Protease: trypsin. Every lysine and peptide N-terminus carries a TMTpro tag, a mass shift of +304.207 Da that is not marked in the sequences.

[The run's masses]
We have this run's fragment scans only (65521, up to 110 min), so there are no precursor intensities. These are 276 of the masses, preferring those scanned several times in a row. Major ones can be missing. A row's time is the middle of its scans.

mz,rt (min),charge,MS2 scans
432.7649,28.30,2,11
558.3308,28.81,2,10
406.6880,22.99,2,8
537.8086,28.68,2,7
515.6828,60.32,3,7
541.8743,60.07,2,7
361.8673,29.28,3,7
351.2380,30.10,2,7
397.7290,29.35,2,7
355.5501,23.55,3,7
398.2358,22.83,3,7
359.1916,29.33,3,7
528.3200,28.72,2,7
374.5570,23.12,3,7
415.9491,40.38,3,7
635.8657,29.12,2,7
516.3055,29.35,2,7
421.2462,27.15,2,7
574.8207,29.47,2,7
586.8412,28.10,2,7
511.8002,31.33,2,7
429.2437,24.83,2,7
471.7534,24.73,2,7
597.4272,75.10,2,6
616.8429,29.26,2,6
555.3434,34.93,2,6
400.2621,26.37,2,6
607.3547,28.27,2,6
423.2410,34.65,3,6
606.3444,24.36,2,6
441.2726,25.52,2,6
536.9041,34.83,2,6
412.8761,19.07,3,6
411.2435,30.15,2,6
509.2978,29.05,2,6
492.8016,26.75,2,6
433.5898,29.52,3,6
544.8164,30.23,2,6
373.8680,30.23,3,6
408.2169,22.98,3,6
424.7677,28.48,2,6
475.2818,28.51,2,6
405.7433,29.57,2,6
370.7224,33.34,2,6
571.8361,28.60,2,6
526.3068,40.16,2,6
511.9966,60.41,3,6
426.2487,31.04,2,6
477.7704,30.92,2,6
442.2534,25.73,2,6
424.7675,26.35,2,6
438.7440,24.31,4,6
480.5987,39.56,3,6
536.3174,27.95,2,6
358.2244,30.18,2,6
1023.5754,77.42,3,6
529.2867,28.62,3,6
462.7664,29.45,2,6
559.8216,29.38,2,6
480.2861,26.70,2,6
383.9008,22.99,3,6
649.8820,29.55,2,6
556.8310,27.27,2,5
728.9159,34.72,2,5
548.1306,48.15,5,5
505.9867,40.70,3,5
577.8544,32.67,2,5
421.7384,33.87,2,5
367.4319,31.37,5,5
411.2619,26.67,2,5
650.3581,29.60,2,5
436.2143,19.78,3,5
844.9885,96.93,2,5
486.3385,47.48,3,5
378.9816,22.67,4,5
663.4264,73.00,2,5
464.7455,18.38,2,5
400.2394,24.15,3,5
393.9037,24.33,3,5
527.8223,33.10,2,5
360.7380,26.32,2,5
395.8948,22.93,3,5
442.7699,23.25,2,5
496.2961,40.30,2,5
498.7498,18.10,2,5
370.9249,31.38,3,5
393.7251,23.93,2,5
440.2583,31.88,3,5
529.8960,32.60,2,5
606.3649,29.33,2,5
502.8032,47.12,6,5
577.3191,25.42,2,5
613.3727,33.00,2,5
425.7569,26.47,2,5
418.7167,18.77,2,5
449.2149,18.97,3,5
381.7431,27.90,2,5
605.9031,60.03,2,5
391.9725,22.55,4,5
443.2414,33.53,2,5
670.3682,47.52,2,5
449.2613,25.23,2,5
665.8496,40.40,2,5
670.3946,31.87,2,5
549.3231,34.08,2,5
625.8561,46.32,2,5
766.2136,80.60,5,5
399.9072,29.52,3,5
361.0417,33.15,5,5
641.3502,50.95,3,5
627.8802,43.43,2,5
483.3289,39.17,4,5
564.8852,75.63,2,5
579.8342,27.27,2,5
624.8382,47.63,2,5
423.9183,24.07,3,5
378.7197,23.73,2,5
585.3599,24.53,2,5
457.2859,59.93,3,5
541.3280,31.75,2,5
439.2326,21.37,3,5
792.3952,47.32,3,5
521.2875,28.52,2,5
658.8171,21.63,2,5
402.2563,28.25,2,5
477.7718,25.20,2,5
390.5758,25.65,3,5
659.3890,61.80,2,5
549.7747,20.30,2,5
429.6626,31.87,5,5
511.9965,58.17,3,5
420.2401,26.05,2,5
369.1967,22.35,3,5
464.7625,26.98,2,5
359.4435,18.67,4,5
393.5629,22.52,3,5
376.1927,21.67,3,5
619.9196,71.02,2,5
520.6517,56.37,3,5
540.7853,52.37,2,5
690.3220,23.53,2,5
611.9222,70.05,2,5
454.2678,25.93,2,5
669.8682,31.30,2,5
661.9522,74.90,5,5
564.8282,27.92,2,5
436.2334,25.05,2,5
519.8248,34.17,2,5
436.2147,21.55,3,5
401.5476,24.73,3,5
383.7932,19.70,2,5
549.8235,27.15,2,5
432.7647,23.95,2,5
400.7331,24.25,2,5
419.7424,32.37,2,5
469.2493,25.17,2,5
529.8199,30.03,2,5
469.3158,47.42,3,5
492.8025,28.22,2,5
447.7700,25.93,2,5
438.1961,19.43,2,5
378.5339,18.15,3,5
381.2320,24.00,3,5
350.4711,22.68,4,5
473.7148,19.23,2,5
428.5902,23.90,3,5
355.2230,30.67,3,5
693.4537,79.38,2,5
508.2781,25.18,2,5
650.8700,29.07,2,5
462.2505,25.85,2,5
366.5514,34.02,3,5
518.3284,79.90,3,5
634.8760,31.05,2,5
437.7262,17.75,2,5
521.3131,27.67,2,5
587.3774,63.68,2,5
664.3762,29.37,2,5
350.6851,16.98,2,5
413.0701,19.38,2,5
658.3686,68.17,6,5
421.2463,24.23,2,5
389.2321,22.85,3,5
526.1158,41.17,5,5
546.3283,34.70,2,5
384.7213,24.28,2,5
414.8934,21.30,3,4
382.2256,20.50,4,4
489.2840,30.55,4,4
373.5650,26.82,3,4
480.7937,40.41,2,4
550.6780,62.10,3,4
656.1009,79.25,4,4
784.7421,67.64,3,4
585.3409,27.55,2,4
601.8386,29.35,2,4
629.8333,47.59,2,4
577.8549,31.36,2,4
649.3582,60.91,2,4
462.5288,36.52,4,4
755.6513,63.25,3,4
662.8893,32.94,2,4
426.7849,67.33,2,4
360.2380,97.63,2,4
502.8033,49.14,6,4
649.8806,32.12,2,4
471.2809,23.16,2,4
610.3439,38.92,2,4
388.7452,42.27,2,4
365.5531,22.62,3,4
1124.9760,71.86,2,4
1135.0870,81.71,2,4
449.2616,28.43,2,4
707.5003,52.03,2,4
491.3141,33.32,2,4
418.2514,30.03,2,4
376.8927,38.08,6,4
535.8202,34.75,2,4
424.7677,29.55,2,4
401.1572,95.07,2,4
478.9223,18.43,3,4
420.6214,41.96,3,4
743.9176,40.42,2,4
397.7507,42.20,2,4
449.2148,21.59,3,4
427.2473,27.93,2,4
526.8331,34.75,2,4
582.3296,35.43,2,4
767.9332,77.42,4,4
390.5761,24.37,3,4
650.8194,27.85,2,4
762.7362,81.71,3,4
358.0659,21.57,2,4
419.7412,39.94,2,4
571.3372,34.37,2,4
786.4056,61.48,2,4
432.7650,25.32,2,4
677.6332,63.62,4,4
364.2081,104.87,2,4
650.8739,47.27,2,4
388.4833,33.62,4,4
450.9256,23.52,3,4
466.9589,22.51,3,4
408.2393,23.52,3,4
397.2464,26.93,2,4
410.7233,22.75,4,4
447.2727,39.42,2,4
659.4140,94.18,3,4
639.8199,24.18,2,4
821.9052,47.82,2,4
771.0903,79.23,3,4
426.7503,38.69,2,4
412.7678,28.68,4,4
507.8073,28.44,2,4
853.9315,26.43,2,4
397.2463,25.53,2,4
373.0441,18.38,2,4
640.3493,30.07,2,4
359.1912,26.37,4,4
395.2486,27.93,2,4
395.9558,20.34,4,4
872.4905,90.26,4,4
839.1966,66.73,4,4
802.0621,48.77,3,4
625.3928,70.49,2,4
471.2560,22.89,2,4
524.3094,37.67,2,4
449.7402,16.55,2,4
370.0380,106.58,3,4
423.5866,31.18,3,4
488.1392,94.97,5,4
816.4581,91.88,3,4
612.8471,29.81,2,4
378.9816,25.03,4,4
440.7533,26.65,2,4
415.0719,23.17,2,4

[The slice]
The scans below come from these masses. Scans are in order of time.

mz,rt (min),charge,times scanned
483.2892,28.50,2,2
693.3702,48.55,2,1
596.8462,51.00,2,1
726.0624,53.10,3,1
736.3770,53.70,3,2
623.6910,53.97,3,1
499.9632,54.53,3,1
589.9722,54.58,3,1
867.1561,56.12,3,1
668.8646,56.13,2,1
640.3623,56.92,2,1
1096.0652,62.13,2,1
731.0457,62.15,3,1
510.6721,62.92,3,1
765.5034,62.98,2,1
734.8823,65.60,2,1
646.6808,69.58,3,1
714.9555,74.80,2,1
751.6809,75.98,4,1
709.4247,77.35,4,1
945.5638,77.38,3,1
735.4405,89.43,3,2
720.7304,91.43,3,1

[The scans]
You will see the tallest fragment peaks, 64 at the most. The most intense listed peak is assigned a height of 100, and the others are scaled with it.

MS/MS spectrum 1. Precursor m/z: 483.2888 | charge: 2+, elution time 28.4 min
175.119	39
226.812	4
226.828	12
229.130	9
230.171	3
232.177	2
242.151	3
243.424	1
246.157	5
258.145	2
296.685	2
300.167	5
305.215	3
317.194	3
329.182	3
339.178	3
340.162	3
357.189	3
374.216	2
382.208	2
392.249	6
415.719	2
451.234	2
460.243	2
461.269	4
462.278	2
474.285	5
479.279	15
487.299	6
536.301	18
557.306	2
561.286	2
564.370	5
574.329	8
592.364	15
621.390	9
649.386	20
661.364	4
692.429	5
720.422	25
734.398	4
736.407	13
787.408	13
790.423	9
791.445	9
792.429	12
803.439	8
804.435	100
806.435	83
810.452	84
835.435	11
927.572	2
Marked peaks:
- 175.119: y1
- 229.130: y2-NH3
- 242.151: internal GIA
- 246.157: y2
- 258.145: internal SGI
- 300.167: y3-NH3
- 305.215: intact tag
- 317.194: y3
- 329.182: internal SGIA
- 392.249: b1
- 461.269: b2-H2O
- 474.285: prec-H2O(2+)
- 479.279: b2
- 487.299: y5
- 536.301: b3
- 557.306: y6-NH3
- 574.329: y6
- 621.390: a4
- 649.386: b4
- 692.429: a5
- 720.422: b5
Top candidate: SSGIAAR, firm, 99%

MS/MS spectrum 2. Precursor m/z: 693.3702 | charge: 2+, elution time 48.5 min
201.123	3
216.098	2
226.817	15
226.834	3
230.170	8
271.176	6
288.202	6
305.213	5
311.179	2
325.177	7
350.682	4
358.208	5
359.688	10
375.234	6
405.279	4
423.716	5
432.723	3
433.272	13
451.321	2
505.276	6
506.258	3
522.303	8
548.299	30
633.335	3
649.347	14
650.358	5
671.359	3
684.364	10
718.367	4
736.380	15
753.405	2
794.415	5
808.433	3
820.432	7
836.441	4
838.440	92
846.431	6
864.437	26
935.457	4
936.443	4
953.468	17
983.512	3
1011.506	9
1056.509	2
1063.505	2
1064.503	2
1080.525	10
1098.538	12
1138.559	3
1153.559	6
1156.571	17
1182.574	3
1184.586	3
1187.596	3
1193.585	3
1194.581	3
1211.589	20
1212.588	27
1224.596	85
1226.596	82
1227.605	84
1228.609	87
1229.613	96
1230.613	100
Marked peaks:
- 271.176: y2-NH3
- 288.202: y2
- 305.213: intact tag
- 358.208: y3-NH3
- 375.234: y3
- 405.279: a1
- 433.272: b1
- 505.276: y4-NH3
- 522.303: y4
- 548.299: b2
- 633.335: y5-NH3
- 649.347: b3
- 650.358: y5
- 684.364: prec-H2O(2+)
- 718.367: b4-H2O
- 736.380: b4
- 820.432: y7-H2O
- 836.441: a5
- 838.440: y7
- 846.431: b5-H2O
- 864.437: b5
- 935.457: y8-H2O
- 936.443: y8-NH3
- 953.468: y8
- 983.512: a6
- 1011.506: b6
- 1080.525: b7-H2O
- 1098.538: b7
Top candidate: QDTSQFSIR, firm, 99%

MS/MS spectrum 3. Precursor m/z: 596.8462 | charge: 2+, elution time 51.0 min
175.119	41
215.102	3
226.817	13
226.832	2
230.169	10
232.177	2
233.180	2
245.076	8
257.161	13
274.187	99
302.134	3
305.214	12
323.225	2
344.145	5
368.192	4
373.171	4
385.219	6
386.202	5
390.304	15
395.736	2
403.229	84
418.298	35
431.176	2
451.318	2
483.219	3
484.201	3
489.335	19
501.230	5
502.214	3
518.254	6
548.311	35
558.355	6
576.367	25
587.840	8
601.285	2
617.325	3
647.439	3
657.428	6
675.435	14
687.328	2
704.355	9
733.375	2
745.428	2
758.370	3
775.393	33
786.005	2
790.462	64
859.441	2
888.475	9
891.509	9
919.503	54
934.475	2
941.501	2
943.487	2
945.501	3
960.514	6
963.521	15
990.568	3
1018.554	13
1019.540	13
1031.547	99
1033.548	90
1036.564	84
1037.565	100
Marked peaks:
- 175.119: y1
- 215.102: internal VD
- 245.076: internal DE
- 257.161: y2-NH3
- 274.187: y2
- 302.134: internal SVD
- 305.214: intact tag
- 344.145: internal VDE
- 373.171: internal ASVD
- 385.219: y3-H2O
- 386.202: y3-NH3
- 390.304: a1
- 403.229: y3
- 418.298: b1
- 431.176: internal SVDE
- 489.335: b2
- 501.230: y4-NH3
- 518.254: y4
- 558.355: b3-H2O
- 576.367: b3
- 587.840: prec-H2O(2+)
- 617.325: y5
- 647.439: a4
- 657.428: b4-H2O
- 675.435: b4
- 687.328: y6-NH3
- 704.355: y6
- 758.370: y7-NH3
- 775.393: y7
- 790.462: b5
- 891.509: a6
- 919.503: b6
Top candidate: IASVDEVR, firm, 99%

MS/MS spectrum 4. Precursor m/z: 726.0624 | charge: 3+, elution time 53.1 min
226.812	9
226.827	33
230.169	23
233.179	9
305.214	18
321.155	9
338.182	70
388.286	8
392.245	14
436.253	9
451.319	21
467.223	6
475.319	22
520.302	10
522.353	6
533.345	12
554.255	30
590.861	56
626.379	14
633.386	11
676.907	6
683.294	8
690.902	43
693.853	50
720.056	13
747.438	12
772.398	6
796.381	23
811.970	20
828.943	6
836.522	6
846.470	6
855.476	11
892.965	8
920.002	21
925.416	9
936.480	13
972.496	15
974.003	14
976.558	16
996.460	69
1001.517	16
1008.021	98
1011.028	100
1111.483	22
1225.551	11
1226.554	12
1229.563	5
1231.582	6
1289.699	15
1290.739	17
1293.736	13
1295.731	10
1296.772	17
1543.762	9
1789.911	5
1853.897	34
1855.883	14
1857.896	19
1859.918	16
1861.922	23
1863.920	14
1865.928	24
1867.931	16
Marked peaks:
- 305.214: intact tag
- 321.155: y2-NH3
- 338.182: y2
- 392.245: b1
- 467.223: y3
- 520.302: b2
- 533.345: b4(2+)
- 554.255: y4
- 590.861: b5(2+)
- 626.379: b6(2+)
- 633.386: b3
- 683.294: y5
- 690.902: b7(2+)
- 720.056: prec-H2O(3+)
- 747.438: b8(2+)
- 772.398: y10(2+)
- 796.381: y6
- 811.970: b9(2+)
- 828.943: y11(2+)
- 846.470: b10-H2O(2+)
- 855.476: b10(2+)
- 892.965: y12(2+)
- 920.002: b11(2+)
- 925.416: y7
- 996.460: y8
- 1001.517: b12(2+)
- 1111.483: y9
Top candidate: SQLKDAEIESEYR, firm, 99%

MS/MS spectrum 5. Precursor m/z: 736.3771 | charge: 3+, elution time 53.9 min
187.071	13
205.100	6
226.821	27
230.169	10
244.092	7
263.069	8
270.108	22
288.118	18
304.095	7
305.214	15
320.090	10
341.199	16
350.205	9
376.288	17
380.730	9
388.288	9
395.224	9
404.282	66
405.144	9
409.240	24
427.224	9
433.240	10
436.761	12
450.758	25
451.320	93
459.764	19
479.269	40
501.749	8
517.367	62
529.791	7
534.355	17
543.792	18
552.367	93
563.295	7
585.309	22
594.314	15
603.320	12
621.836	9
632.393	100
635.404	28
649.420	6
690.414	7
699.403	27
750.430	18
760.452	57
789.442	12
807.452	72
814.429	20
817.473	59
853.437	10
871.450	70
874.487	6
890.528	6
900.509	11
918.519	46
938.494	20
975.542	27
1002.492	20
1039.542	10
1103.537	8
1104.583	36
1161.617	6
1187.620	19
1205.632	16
Marked peaks:
- 187.071: internal GE
- 244.092: internal DQ
- 263.069: internal DM[Oxidation]
- 270.108: internal TGE-H2O
- 288.118: internal TGE
- 304.095: internal MGD
- 305.214: intact tag
- 320.090: internal GDM[Oxidation]
- 341.199: y3-H2O(2+)
- 350.205: y3(2+)
- 376.288: a1
- 404.282: b1
- 405.144: internal TMGD
- 427.224: y5-H2O(2+)
- 451.320: y1
- 501.749: y6(2+)
- 517.367: b2
- 534.355: y2-H2O
- 552.367: y2
- 632.393: b3
- 635.404: y3-CH4SO
- 699.403: y3
- 750.430: y4-CH4SO
- 760.452: b4
- 807.452: y5-CH4SO
- 814.429: y4
- 817.473: b5
- 853.437: y5-H2O
- 871.450: y5
- 890.528: a6
- 900.509: b6-H2O
- 918.519: b6
- 938.494: y6-CH4SO
- 975.542: b7
- 1002.492: y6
- 1039.542: y7-CH4SO
- 1103.537: y7
- 1104.583: b8
- 1187.620: b9-H2O
- 1205.632: b9
Top candidate: VIDQGTGETMGDM[Oxidation]TK, firm, 99%

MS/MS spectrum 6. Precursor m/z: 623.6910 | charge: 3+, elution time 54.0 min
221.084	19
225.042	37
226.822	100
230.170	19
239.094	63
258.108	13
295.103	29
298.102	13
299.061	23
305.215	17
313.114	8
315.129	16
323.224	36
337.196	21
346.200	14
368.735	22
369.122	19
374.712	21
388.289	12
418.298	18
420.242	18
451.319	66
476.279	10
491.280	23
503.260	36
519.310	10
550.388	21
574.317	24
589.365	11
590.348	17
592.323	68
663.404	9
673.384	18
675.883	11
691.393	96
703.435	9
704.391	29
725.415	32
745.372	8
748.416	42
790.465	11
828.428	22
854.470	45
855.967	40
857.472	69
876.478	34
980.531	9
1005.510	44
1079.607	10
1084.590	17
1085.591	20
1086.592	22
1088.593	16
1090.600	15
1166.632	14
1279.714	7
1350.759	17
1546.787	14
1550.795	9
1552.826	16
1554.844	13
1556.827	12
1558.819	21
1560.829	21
Marked peaks:
- 305.215: intact tag
- 368.735: y3(2+)
- 420.242: b1
- 519.310: b2
- 590.348: b3
- 675.883: y9(2+)
- 703.435: b4
- 725.415: y10(2+)
- 790.465: b5
- 980.531: y5
- 1079.607: y6
- 1166.632: y7
- 1279.714: y8
- 1350.759: y9
Top candidate: DVALSVEDKER, good, 90%

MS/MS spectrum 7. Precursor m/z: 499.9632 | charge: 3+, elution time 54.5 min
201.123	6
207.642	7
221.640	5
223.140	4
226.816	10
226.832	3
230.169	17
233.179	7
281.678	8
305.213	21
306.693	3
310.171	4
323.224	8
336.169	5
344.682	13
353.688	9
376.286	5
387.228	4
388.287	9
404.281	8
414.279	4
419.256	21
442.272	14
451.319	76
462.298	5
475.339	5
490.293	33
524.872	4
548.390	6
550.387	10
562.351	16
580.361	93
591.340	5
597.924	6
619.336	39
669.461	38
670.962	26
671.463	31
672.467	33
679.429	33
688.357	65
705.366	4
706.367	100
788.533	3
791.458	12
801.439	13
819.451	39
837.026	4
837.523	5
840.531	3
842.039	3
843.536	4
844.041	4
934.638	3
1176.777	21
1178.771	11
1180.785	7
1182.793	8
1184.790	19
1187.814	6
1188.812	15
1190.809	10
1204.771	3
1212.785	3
Marked peaks:
- 201.123: internal SL
- 281.678: y2-H2O(2+)
- 305.213: intact tag
- 419.256: b1
- 451.319: y1
- 462.298: a2
- 490.293: b2
- 562.351: y2-H2O
- 580.361: y2
- 591.340: a3
- 619.336: b3
- 679.429: y3
- 688.357: b4-H2O
- 706.367: b4
- 791.458: a5
- 801.439: b5-H2O
- 819.451: b5
Top candidate: NAESLVEK, firm, 99%

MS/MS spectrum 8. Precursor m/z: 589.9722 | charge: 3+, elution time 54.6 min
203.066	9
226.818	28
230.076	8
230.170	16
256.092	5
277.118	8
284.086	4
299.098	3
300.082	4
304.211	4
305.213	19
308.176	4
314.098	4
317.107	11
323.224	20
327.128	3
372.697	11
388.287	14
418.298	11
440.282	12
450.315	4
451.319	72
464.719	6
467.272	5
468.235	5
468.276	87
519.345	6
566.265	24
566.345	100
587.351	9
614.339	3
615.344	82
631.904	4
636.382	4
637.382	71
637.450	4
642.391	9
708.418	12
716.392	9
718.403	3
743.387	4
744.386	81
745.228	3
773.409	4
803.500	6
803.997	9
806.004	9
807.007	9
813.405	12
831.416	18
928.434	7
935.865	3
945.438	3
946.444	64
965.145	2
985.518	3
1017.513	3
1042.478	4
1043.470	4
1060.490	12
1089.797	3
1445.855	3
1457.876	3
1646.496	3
Marked peaks:
- 203.066: internal SD
- 230.076: internal DN
- 277.118: internal FQ[Deamidated]
- 299.098: internal SDN-H2O
- 305.213: intact tag
- 317.107: internal SDN
- 440.282: a1
- 451.319: y1
- 468.276: b1
- 566.345: y2
- 587.351: a2
- 615.344: b2
- 637.382: y3
- 708.418: y4
- 716.392: a3
- 744.386: b3
- 813.405: b4-H2O
- 831.416: b4
- 928.434: b5-H2O
- 946.444: b5
- 1042.478: b6-H2O
- 1043.470: b6-NH3
- 1060.490: b6
Top candidate: YFQ[Deamidated]SDNAADK, firm, 99%

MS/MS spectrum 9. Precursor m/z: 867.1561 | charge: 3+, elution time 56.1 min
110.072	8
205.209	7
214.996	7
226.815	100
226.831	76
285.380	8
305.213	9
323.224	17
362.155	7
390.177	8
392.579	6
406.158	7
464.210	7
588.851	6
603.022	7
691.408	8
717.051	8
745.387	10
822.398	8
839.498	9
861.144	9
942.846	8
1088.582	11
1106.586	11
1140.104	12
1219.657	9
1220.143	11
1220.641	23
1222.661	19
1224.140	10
Marked peaks: nothing assigned
Top candidate: unidentified

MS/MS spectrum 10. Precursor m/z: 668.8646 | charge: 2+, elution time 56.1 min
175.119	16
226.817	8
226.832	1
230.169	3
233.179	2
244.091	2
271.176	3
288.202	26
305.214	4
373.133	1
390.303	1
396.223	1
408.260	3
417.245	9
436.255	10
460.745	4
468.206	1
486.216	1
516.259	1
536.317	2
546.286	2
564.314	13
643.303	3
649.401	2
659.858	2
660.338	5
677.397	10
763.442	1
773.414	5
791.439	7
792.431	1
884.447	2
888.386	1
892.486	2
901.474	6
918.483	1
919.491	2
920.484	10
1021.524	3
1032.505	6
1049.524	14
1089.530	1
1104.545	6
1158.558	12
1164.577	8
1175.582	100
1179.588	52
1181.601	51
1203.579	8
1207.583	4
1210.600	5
Marked peaks:
- 175.119: y1
- 271.176: y2-NH3
- 288.202: y2
- 305.214: intact tag
- 373.133: internal NEE
- 408.260: a1
- 417.245: y3
- 436.255: b1
- 486.216: internal LNEE
- 536.317: a2
- 546.286: y4
- 564.314: b2
- 643.303: y5-NH3
- 649.401: a3
- 659.858: prec-H2O(2+)
- 677.397: b3
- 763.442: a4
- 773.414: y6
- 791.439: b4
- 884.447: y7-NH3
- 892.486: a5
- 901.474: y7
- 920.484: b5
- 1021.524: a6
- 1032.505: b6-NH3
- 1049.524: b6
Top candidate: MQLNEELR, firm, 99%

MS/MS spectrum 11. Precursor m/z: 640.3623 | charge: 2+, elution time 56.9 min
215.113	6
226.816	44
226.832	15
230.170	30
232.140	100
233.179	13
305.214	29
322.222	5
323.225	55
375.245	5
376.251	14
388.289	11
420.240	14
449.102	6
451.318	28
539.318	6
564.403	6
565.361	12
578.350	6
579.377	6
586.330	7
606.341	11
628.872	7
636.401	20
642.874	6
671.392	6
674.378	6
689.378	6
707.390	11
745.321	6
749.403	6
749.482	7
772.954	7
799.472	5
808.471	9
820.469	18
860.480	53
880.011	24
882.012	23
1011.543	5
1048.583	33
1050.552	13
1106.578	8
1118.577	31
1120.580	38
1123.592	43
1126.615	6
Marked peaks:
- 215.113: y2-NH3
- 232.140: y2
- 305.214: intact tag
- 420.240: b1
- 578.350: a3
- 606.341: b3
- 674.378: y6
- 689.378: b4-H2O
- 707.390: b4
- 820.469: b5
- 860.480: y8
- 1048.583: b7
Top candidate: DSVTLLDGR, good, 95%

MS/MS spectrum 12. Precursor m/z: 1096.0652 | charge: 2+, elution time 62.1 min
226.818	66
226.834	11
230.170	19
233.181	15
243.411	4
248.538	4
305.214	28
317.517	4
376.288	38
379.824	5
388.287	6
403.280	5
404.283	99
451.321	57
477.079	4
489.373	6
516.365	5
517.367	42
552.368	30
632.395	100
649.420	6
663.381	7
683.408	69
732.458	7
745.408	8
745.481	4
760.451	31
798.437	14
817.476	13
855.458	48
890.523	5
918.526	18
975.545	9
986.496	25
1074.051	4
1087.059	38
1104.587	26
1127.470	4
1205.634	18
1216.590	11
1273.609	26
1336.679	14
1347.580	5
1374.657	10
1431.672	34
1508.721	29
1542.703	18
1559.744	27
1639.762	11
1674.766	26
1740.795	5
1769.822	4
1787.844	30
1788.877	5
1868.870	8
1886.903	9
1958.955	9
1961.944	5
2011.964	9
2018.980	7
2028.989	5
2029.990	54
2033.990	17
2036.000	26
Relative to scan 5, the neutral mass is about 15.99 Da lighter. Recurring here: that scan's b4, b5, b6, b7, b8, b9, y1 and y2. Moved by the same mass: that scan's y3 to 683.408, y4 to 798.437, y5 to 855.458, y6 to 986.496.
Marked peaks:
- 305.214: intact tag
- 376.288: a1
- 404.283: b1
- 451.321: y1
- 489.373: a2
- 517.367: b2
- 552.368: y2
- 632.395: b3
- 683.408: y3
- 732.458: a4
- 760.451: b4
- 798.437: y4
- 817.476: b5
- 855.458: y5
- 890.523: a6
- 918.526: b6
- 975.545: b7
- 986.496: y6
- 1087.059: prec-H2O(2+)
- 1104.587: b8
- 1205.634: b9
- 1216.590: y8
- 1273.609: y9
- 1336.679: b10
- 1374.657: y10
- 1431.672: y11
- 1508.721: b12
- 1542.703: y12-NH3
- 1559.744: y12
- 1639.762: b13
- 1674.766: y13
- 1787.844: y14
Top candidate: VIDQGTGETMGDMTK, firm, 99%

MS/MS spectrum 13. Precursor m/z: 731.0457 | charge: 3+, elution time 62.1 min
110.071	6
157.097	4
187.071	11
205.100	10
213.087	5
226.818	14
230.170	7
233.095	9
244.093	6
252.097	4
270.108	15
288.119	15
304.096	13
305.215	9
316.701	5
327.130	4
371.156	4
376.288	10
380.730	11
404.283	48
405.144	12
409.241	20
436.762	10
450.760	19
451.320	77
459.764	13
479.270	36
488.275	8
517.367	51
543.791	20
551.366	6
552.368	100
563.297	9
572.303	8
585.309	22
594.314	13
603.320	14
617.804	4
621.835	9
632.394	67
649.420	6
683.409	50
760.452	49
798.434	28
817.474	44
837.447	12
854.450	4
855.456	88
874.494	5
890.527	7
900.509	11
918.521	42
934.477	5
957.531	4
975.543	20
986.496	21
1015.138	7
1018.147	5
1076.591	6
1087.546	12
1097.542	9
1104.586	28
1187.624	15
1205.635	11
The same neutral mass as scan 12, in a different charge state and at about the same time. The peaks in common include scan 12's b8, b9, y1, y2, y3, y4, y5 and y6.
Marked peaks:
- 187.071: internal GE
- 205.100: internal TM-CO
- 233.095: internal TM
- 244.093: internal DQ
- 270.108: internal TGE-H2O
- 288.119: internal TGE
- 304.096: internal MGD
- 305.215: intact tag
- 376.288: a1
- 404.283: b1
- 405.144: internal TMGD
- 451.320: y1
- 517.367: b2
- 552.368: y2
- 632.394: b3
- 683.409: y3
- 760.452: b4
- 798.434: y4
- 817.474: b5
- 837.447: y5-H2O
- 855.456: y5
- 890.527: a6
- 900.509: b6-H2O
- 918.521: b6
- 957.531: b7-H2O
- 975.543: b7
- 986.496: y6
- 1076.591: a8
- 1087.546: y7
- 1104.586: b8
- 1187.624: b9-H2O
- 1205.635: b9
Top candidate: VIDQGTGETMGDMTK, firm, 99%

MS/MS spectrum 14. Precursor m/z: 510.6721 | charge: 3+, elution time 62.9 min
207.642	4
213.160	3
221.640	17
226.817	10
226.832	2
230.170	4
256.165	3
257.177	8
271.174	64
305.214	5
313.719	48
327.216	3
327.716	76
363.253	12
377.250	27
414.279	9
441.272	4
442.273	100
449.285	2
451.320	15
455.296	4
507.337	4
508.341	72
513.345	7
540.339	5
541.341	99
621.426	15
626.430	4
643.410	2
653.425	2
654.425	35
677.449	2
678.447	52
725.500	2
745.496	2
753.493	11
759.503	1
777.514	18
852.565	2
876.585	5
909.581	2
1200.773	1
Marked peaks:
- 213.160: internal VI
- 221.640: b1(2+)
- 256.165: internal VVG
- 271.174: b2(2+)
- 305.214: intact tag
- 327.716: b3(2+)
- 377.250: b4(2+)
- 414.279: a1
- 442.273: b1
- 451.320: y1
- 455.296: b6(2+)
- 508.341: y2
- 513.345: a2
- 541.341: b2
- 621.426: y3
- 626.430: a3
- 654.425: b3
- 678.447: y4
- 725.500: a4
- 753.493: b4
- 777.514: y5
- 852.565: b5
- 876.585: y6
- 909.581: b6
Top candidate: HVIVVGLGK, firm, 99%

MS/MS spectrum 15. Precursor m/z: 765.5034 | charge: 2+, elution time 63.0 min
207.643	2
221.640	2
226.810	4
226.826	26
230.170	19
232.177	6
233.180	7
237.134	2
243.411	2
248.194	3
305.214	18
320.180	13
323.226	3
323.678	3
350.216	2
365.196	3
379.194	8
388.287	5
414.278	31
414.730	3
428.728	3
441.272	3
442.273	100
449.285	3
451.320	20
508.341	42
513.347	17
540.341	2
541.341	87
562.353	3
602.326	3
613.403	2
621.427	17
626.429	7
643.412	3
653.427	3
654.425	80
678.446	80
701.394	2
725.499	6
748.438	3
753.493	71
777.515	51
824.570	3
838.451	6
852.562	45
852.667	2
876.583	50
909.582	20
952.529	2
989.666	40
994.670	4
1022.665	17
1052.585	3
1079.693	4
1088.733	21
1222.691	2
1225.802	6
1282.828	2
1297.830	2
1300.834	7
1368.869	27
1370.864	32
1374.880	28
Same neutral mass as scan 14, in a different charge state and at about the same time. Shared peaks include scan 14's b5, b6, y1, y2, y3, y4, y5 and y6.
Marked peaks:
- 305.214: intact tag
- 414.278: a1
- 442.273: b1
- 451.320: y1
- 508.341: y2
- 513.347: a2
- 541.341: b2
- 621.427: y3
- 626.429: a3
- 654.425: b3
- 678.446: y4
- 725.499: a4
- 753.493: b4
- 777.515: y5
- 824.570: a5
- 852.562: b5
- 876.583: y6
- 909.582: b6
- 989.666: y7
- 994.670: a7
- 1022.665: b7
- 1079.693: b8
- 1088.733: y8
Top candidate: HVIVVGLGK, firm, 99%

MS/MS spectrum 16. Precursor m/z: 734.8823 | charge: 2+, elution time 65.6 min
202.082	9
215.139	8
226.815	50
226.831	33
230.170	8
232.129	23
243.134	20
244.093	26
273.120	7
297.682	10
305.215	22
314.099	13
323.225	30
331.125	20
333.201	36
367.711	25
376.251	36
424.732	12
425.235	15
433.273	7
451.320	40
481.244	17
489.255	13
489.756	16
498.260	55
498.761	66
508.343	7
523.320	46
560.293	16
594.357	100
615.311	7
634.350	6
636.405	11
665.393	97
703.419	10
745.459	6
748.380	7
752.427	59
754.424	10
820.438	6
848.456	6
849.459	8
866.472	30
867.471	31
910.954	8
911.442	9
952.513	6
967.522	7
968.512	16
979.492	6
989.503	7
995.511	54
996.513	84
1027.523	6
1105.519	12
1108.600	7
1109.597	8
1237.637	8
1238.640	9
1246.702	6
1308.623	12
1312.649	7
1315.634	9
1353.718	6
Marked peaks:
- 232.129: y2
- 273.120: internal ASN
- 305.215: intact tag
- 331.125: internal SNE
- 376.251: b1
- 523.320: b2
- 594.357: b3
- 665.393: b4
- 752.427: b5
- 848.456: b6-H2O
- 866.472: b6
- 867.471: b6 isotope
- 967.522: a7
- 995.511: b7
- 1108.600: b8
- 1109.597: b8 isotope
- 1237.637: b9
- 1238.640: b9 isotope
Top candidate: AFAASNELEVN, firm, 99%

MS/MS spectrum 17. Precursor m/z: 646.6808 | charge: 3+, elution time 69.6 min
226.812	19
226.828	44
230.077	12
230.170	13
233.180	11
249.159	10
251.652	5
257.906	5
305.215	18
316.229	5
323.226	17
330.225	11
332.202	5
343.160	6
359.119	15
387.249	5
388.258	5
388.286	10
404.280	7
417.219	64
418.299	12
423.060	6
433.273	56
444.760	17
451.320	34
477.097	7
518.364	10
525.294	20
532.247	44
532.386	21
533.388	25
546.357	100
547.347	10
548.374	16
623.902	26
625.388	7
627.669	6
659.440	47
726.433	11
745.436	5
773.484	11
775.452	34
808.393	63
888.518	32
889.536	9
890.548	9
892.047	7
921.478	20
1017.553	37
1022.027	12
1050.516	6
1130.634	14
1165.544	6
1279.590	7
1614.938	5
Marked peaks:
- 230.077: internal ND
- 305.215: intact tag
- 343.160: internal IND
- 359.119: internal NDE
- 417.219: y4
- 433.273: b1
- 518.364: a2
- 532.247: y5
- 546.357: b2
- 659.440: b3
- 773.484: b4
- 808.393: y7
- 888.518: b5
- 921.478: y8
- 1017.553: b6
- 1050.516: y9
- 1130.634: b7
- 1165.544: y10
- 1279.590: y11
Top candidate: QIINDELYLDGNAR, firm, 99%

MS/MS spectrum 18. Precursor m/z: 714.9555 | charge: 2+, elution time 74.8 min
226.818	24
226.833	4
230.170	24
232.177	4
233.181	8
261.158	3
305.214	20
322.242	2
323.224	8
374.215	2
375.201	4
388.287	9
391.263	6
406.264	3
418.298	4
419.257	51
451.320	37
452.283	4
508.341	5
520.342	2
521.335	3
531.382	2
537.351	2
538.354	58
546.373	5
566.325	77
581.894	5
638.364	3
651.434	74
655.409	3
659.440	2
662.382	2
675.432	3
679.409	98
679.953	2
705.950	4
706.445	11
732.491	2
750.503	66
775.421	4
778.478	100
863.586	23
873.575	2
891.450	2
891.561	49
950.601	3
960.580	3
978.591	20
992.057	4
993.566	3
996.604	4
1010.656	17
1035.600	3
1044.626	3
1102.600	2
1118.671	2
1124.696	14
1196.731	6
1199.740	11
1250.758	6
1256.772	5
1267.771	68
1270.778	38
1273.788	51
Marked peaks:
- 261.158: internal FI
- 305.214: intact tag
- 391.263: a1
- 419.257: b1
- 451.320: y1
- 520.342: y2-H2O
- 538.354: y2
- 566.325: b2
- 651.434: y3
- 662.382: b3-NH3
- 679.409: b3
- 705.950: prec-H2O(2+)
- 706.445: prec-NH3(2+)
- 732.491: y4-H2O
- 750.503: y4
- 778.478: b4
- 863.586: y5
- 891.561: b5
- 950.601: a6
- 960.580: b6-H2O
- 978.591: b6
- 1010.656: y6
Top candidate: NFIVLSK, firm, 99%

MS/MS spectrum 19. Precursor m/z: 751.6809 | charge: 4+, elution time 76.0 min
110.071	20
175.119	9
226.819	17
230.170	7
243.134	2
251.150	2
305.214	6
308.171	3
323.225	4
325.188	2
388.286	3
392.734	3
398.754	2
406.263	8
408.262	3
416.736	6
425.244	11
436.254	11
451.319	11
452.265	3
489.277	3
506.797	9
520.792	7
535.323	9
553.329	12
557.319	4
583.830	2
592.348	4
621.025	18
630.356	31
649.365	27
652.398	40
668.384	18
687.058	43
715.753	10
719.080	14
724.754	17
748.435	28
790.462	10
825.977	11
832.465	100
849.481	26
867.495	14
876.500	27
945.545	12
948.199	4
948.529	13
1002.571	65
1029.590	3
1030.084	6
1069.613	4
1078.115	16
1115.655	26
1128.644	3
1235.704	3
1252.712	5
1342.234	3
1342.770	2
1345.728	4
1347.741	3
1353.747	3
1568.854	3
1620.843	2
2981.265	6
Marked peaks:
- 110.071: immonium H
- 175.119: y1
- 251.150: internal HL
- 305.214: intact tag
- 308.171: internal HLG
- 408.262: a1
- 416.736: y7(2+)
- 436.254: b1
- 489.277: y4
- 535.323: b2
- 592.348: b3
- 630.356: b14(3+)
- 649.365: b4
- 668.384: y12-H2O(2+)
- 687.058: b16(3+)
- 719.080: y18(3+)
- 724.754: b17(3+)
- 748.435: b5
- 825.977: b12(2+)
- 832.465: y7
- 849.481: b6
- 867.495: b13-H2O(2+)
- 876.500: b13(2+)
- 945.545: y8
- 1002.571: y9
- 1029.590: y17(2+)
- 1030.084: b16(2+)
- 1069.613: y18-NH3(2+)
- 1078.115: y18(2+)
- 1115.655: y10
- 1128.644: y19(2+)
- 1252.712: y11
- 1568.854: y15
Top candidate: MVGGVTPGKGGTTHLGLPVFNTVR, firm, 99%

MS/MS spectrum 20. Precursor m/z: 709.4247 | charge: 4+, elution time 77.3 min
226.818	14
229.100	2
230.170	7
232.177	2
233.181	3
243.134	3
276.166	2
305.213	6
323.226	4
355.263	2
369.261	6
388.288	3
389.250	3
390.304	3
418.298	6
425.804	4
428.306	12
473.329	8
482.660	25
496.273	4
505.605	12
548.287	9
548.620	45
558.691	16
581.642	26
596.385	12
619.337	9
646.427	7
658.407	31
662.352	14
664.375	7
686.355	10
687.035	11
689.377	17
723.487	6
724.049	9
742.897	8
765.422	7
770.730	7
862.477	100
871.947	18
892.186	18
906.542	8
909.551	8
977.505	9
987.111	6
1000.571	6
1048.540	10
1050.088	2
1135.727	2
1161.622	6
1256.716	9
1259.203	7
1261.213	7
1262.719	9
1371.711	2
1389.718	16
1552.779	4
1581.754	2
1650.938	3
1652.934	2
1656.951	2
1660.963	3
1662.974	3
Marked peaks:
- 229.100: internal PM
- 276.166: y2
- 305.213: intact tag
- 369.261: b1(2+)
- 389.250: y3
- 425.804: b2(2+)
- 428.306: b3(3+)
- 482.660: b4(3+)
- 558.691: b6(3+)
- 596.385: b7(3+)
- 658.407: b9(3+)
- 664.375: y5
- 686.355: y12-H2O(2+)
- 723.487: b4(2+)
- 765.422: y6
- 862.477: y7
- 977.505: y8
- 987.111: b9(2+)
- 1048.540: y9
- 1161.622: y10
- 1371.711: y12-H2O
- 1389.718: y12
- 1552.779: y13
Top candidate: KIKYPMLADPTFQLTR, firm, 99%

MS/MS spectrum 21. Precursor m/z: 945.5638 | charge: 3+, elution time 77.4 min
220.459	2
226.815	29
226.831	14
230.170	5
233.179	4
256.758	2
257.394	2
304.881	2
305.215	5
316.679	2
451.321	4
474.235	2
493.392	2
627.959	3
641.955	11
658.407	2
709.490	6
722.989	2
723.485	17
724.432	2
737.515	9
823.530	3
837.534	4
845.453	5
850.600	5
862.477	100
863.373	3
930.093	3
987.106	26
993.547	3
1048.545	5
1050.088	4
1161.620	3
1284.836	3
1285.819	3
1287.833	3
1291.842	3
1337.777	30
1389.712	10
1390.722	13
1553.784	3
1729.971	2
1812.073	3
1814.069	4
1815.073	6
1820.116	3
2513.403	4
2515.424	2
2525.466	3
The same neutral mass as scan 20, at another charge and at about the same time. The peaks in common include that scan's b4(2+), b9(2+), y7, y9, y10 and y12.
Marked peaks:
- 305.215: intact tag
- 474.235: internal PTFQ
- 641.955: b3(2+)
- 723.485: b4(2+)
- 737.515: b1
- 837.534: b6(2+)
- 845.453: y7-NH3
- 850.600: b2
- 862.477: y7
- 987.106: b9(2+)
- 1048.545: y9
- 1161.620: y10
- 1389.712: y12
- 1390.722: y12 isotope
Top candidate: KIKYPMLADPTFQLTR, good, 90%

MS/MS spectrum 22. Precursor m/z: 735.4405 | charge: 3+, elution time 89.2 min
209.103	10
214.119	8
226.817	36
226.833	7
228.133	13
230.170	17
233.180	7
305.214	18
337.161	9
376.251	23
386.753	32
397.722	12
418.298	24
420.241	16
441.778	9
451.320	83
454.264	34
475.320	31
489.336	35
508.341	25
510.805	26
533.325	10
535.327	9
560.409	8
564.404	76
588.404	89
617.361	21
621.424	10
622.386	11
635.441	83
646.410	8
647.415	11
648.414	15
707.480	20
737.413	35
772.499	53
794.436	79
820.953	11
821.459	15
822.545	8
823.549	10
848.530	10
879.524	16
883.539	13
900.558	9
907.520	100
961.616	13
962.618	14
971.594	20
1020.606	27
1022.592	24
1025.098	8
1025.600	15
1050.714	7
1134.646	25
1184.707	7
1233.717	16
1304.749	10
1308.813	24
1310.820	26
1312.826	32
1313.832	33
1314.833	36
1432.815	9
Marked peaks:
- 209.103: internal HA
- 214.119: internal NV
- 228.133: internal IN
- 305.214: intact tag
- 337.161: internal AQH
- 376.251: b1
- 386.753: y4(2+)
- 451.320: y1
- 475.320: b2
- 564.404: y2
- 622.386: b3
- 635.441: y3
- 737.413: b4
- 772.499: y4
- 794.436: b5
- 820.953: b13(2+)
- 821.459: b13(2+) isotope
- 879.524: a6
- 883.539: y5-NH3
- 900.558: y5
- 907.520: b6
- 971.594: y6
- 1020.606: b7
- 1134.646: b8
- 1184.707: y8
- 1233.717: b9
- 1304.749: b10
- 1432.815: b11
Top candidate: AVFN[Deamidated]GLINVAQHAIK, firm, 99%

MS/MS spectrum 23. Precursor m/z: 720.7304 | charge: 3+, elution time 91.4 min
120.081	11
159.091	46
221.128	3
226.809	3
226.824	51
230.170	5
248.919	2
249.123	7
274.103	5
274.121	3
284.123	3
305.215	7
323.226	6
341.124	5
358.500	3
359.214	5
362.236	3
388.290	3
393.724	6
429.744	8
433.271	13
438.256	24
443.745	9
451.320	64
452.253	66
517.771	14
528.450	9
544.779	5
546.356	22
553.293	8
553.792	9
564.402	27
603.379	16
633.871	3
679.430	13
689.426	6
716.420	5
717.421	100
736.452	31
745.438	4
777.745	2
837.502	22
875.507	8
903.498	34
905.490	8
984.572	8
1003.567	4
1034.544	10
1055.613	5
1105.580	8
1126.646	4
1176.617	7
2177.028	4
Marked peaks:
- 120.081: immonium F
- 159.091: immonium W
- 221.128: internal FT-CO
- 249.123: internal FT
- 274.103: internal TGD
- 274.121: internal MAA
- 305.215: intact tag
- 362.236: b1
- 433.271: b2
- 451.320: y1
- 546.356: b3
- 564.402: y2
- 603.379: b4
- 679.430: y3
- 689.426: a5
- 717.421: b5
- 736.452: y4
- 837.502: y5
- 875.507: a6
- 903.498: b6
- 984.572: y6
- 1034.544: b7
- 1055.613: y7
- 1105.580: b8
- 1126.646: y8
- 1176.617: b9
Top candidate: GAIGNWMAAFTGDIK, firm, 99%

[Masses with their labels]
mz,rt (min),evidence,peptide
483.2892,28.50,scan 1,SSGIAAR
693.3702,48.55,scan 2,QDTSQFSIR
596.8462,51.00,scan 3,IASVDEVR
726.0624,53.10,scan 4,SQLKDAEIESEYR
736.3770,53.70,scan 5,VIDQGTGETMGDM[Oxidation]TK
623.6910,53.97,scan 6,DVALSVEDKER
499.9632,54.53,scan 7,NAESLVEK
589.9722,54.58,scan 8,YFQ[Deamidated]SDNAADK
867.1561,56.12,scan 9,not assigned
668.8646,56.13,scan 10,MQLNEELR
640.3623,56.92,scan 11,DSVTLLDGR
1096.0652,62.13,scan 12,VIDQGTGETMGDMTK
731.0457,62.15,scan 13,VIDQGTGETMGDMTK
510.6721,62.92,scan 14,HVIVVGLGK
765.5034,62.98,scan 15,HVIVVGLGK
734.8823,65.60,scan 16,AFAASNELEVN
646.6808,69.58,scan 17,QIINDELYLDGNAR
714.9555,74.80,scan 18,NFIVLSK
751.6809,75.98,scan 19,MVGGVTPGKGGTTHLGLPVFNTVR
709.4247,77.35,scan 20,KIKYPMLADPTFQLTR
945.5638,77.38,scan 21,KIKYPMLADPTFQLTR
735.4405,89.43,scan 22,AVFN[Deamidated]GLINVAQHAIK
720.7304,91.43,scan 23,GAIGNWMAAFTGDIK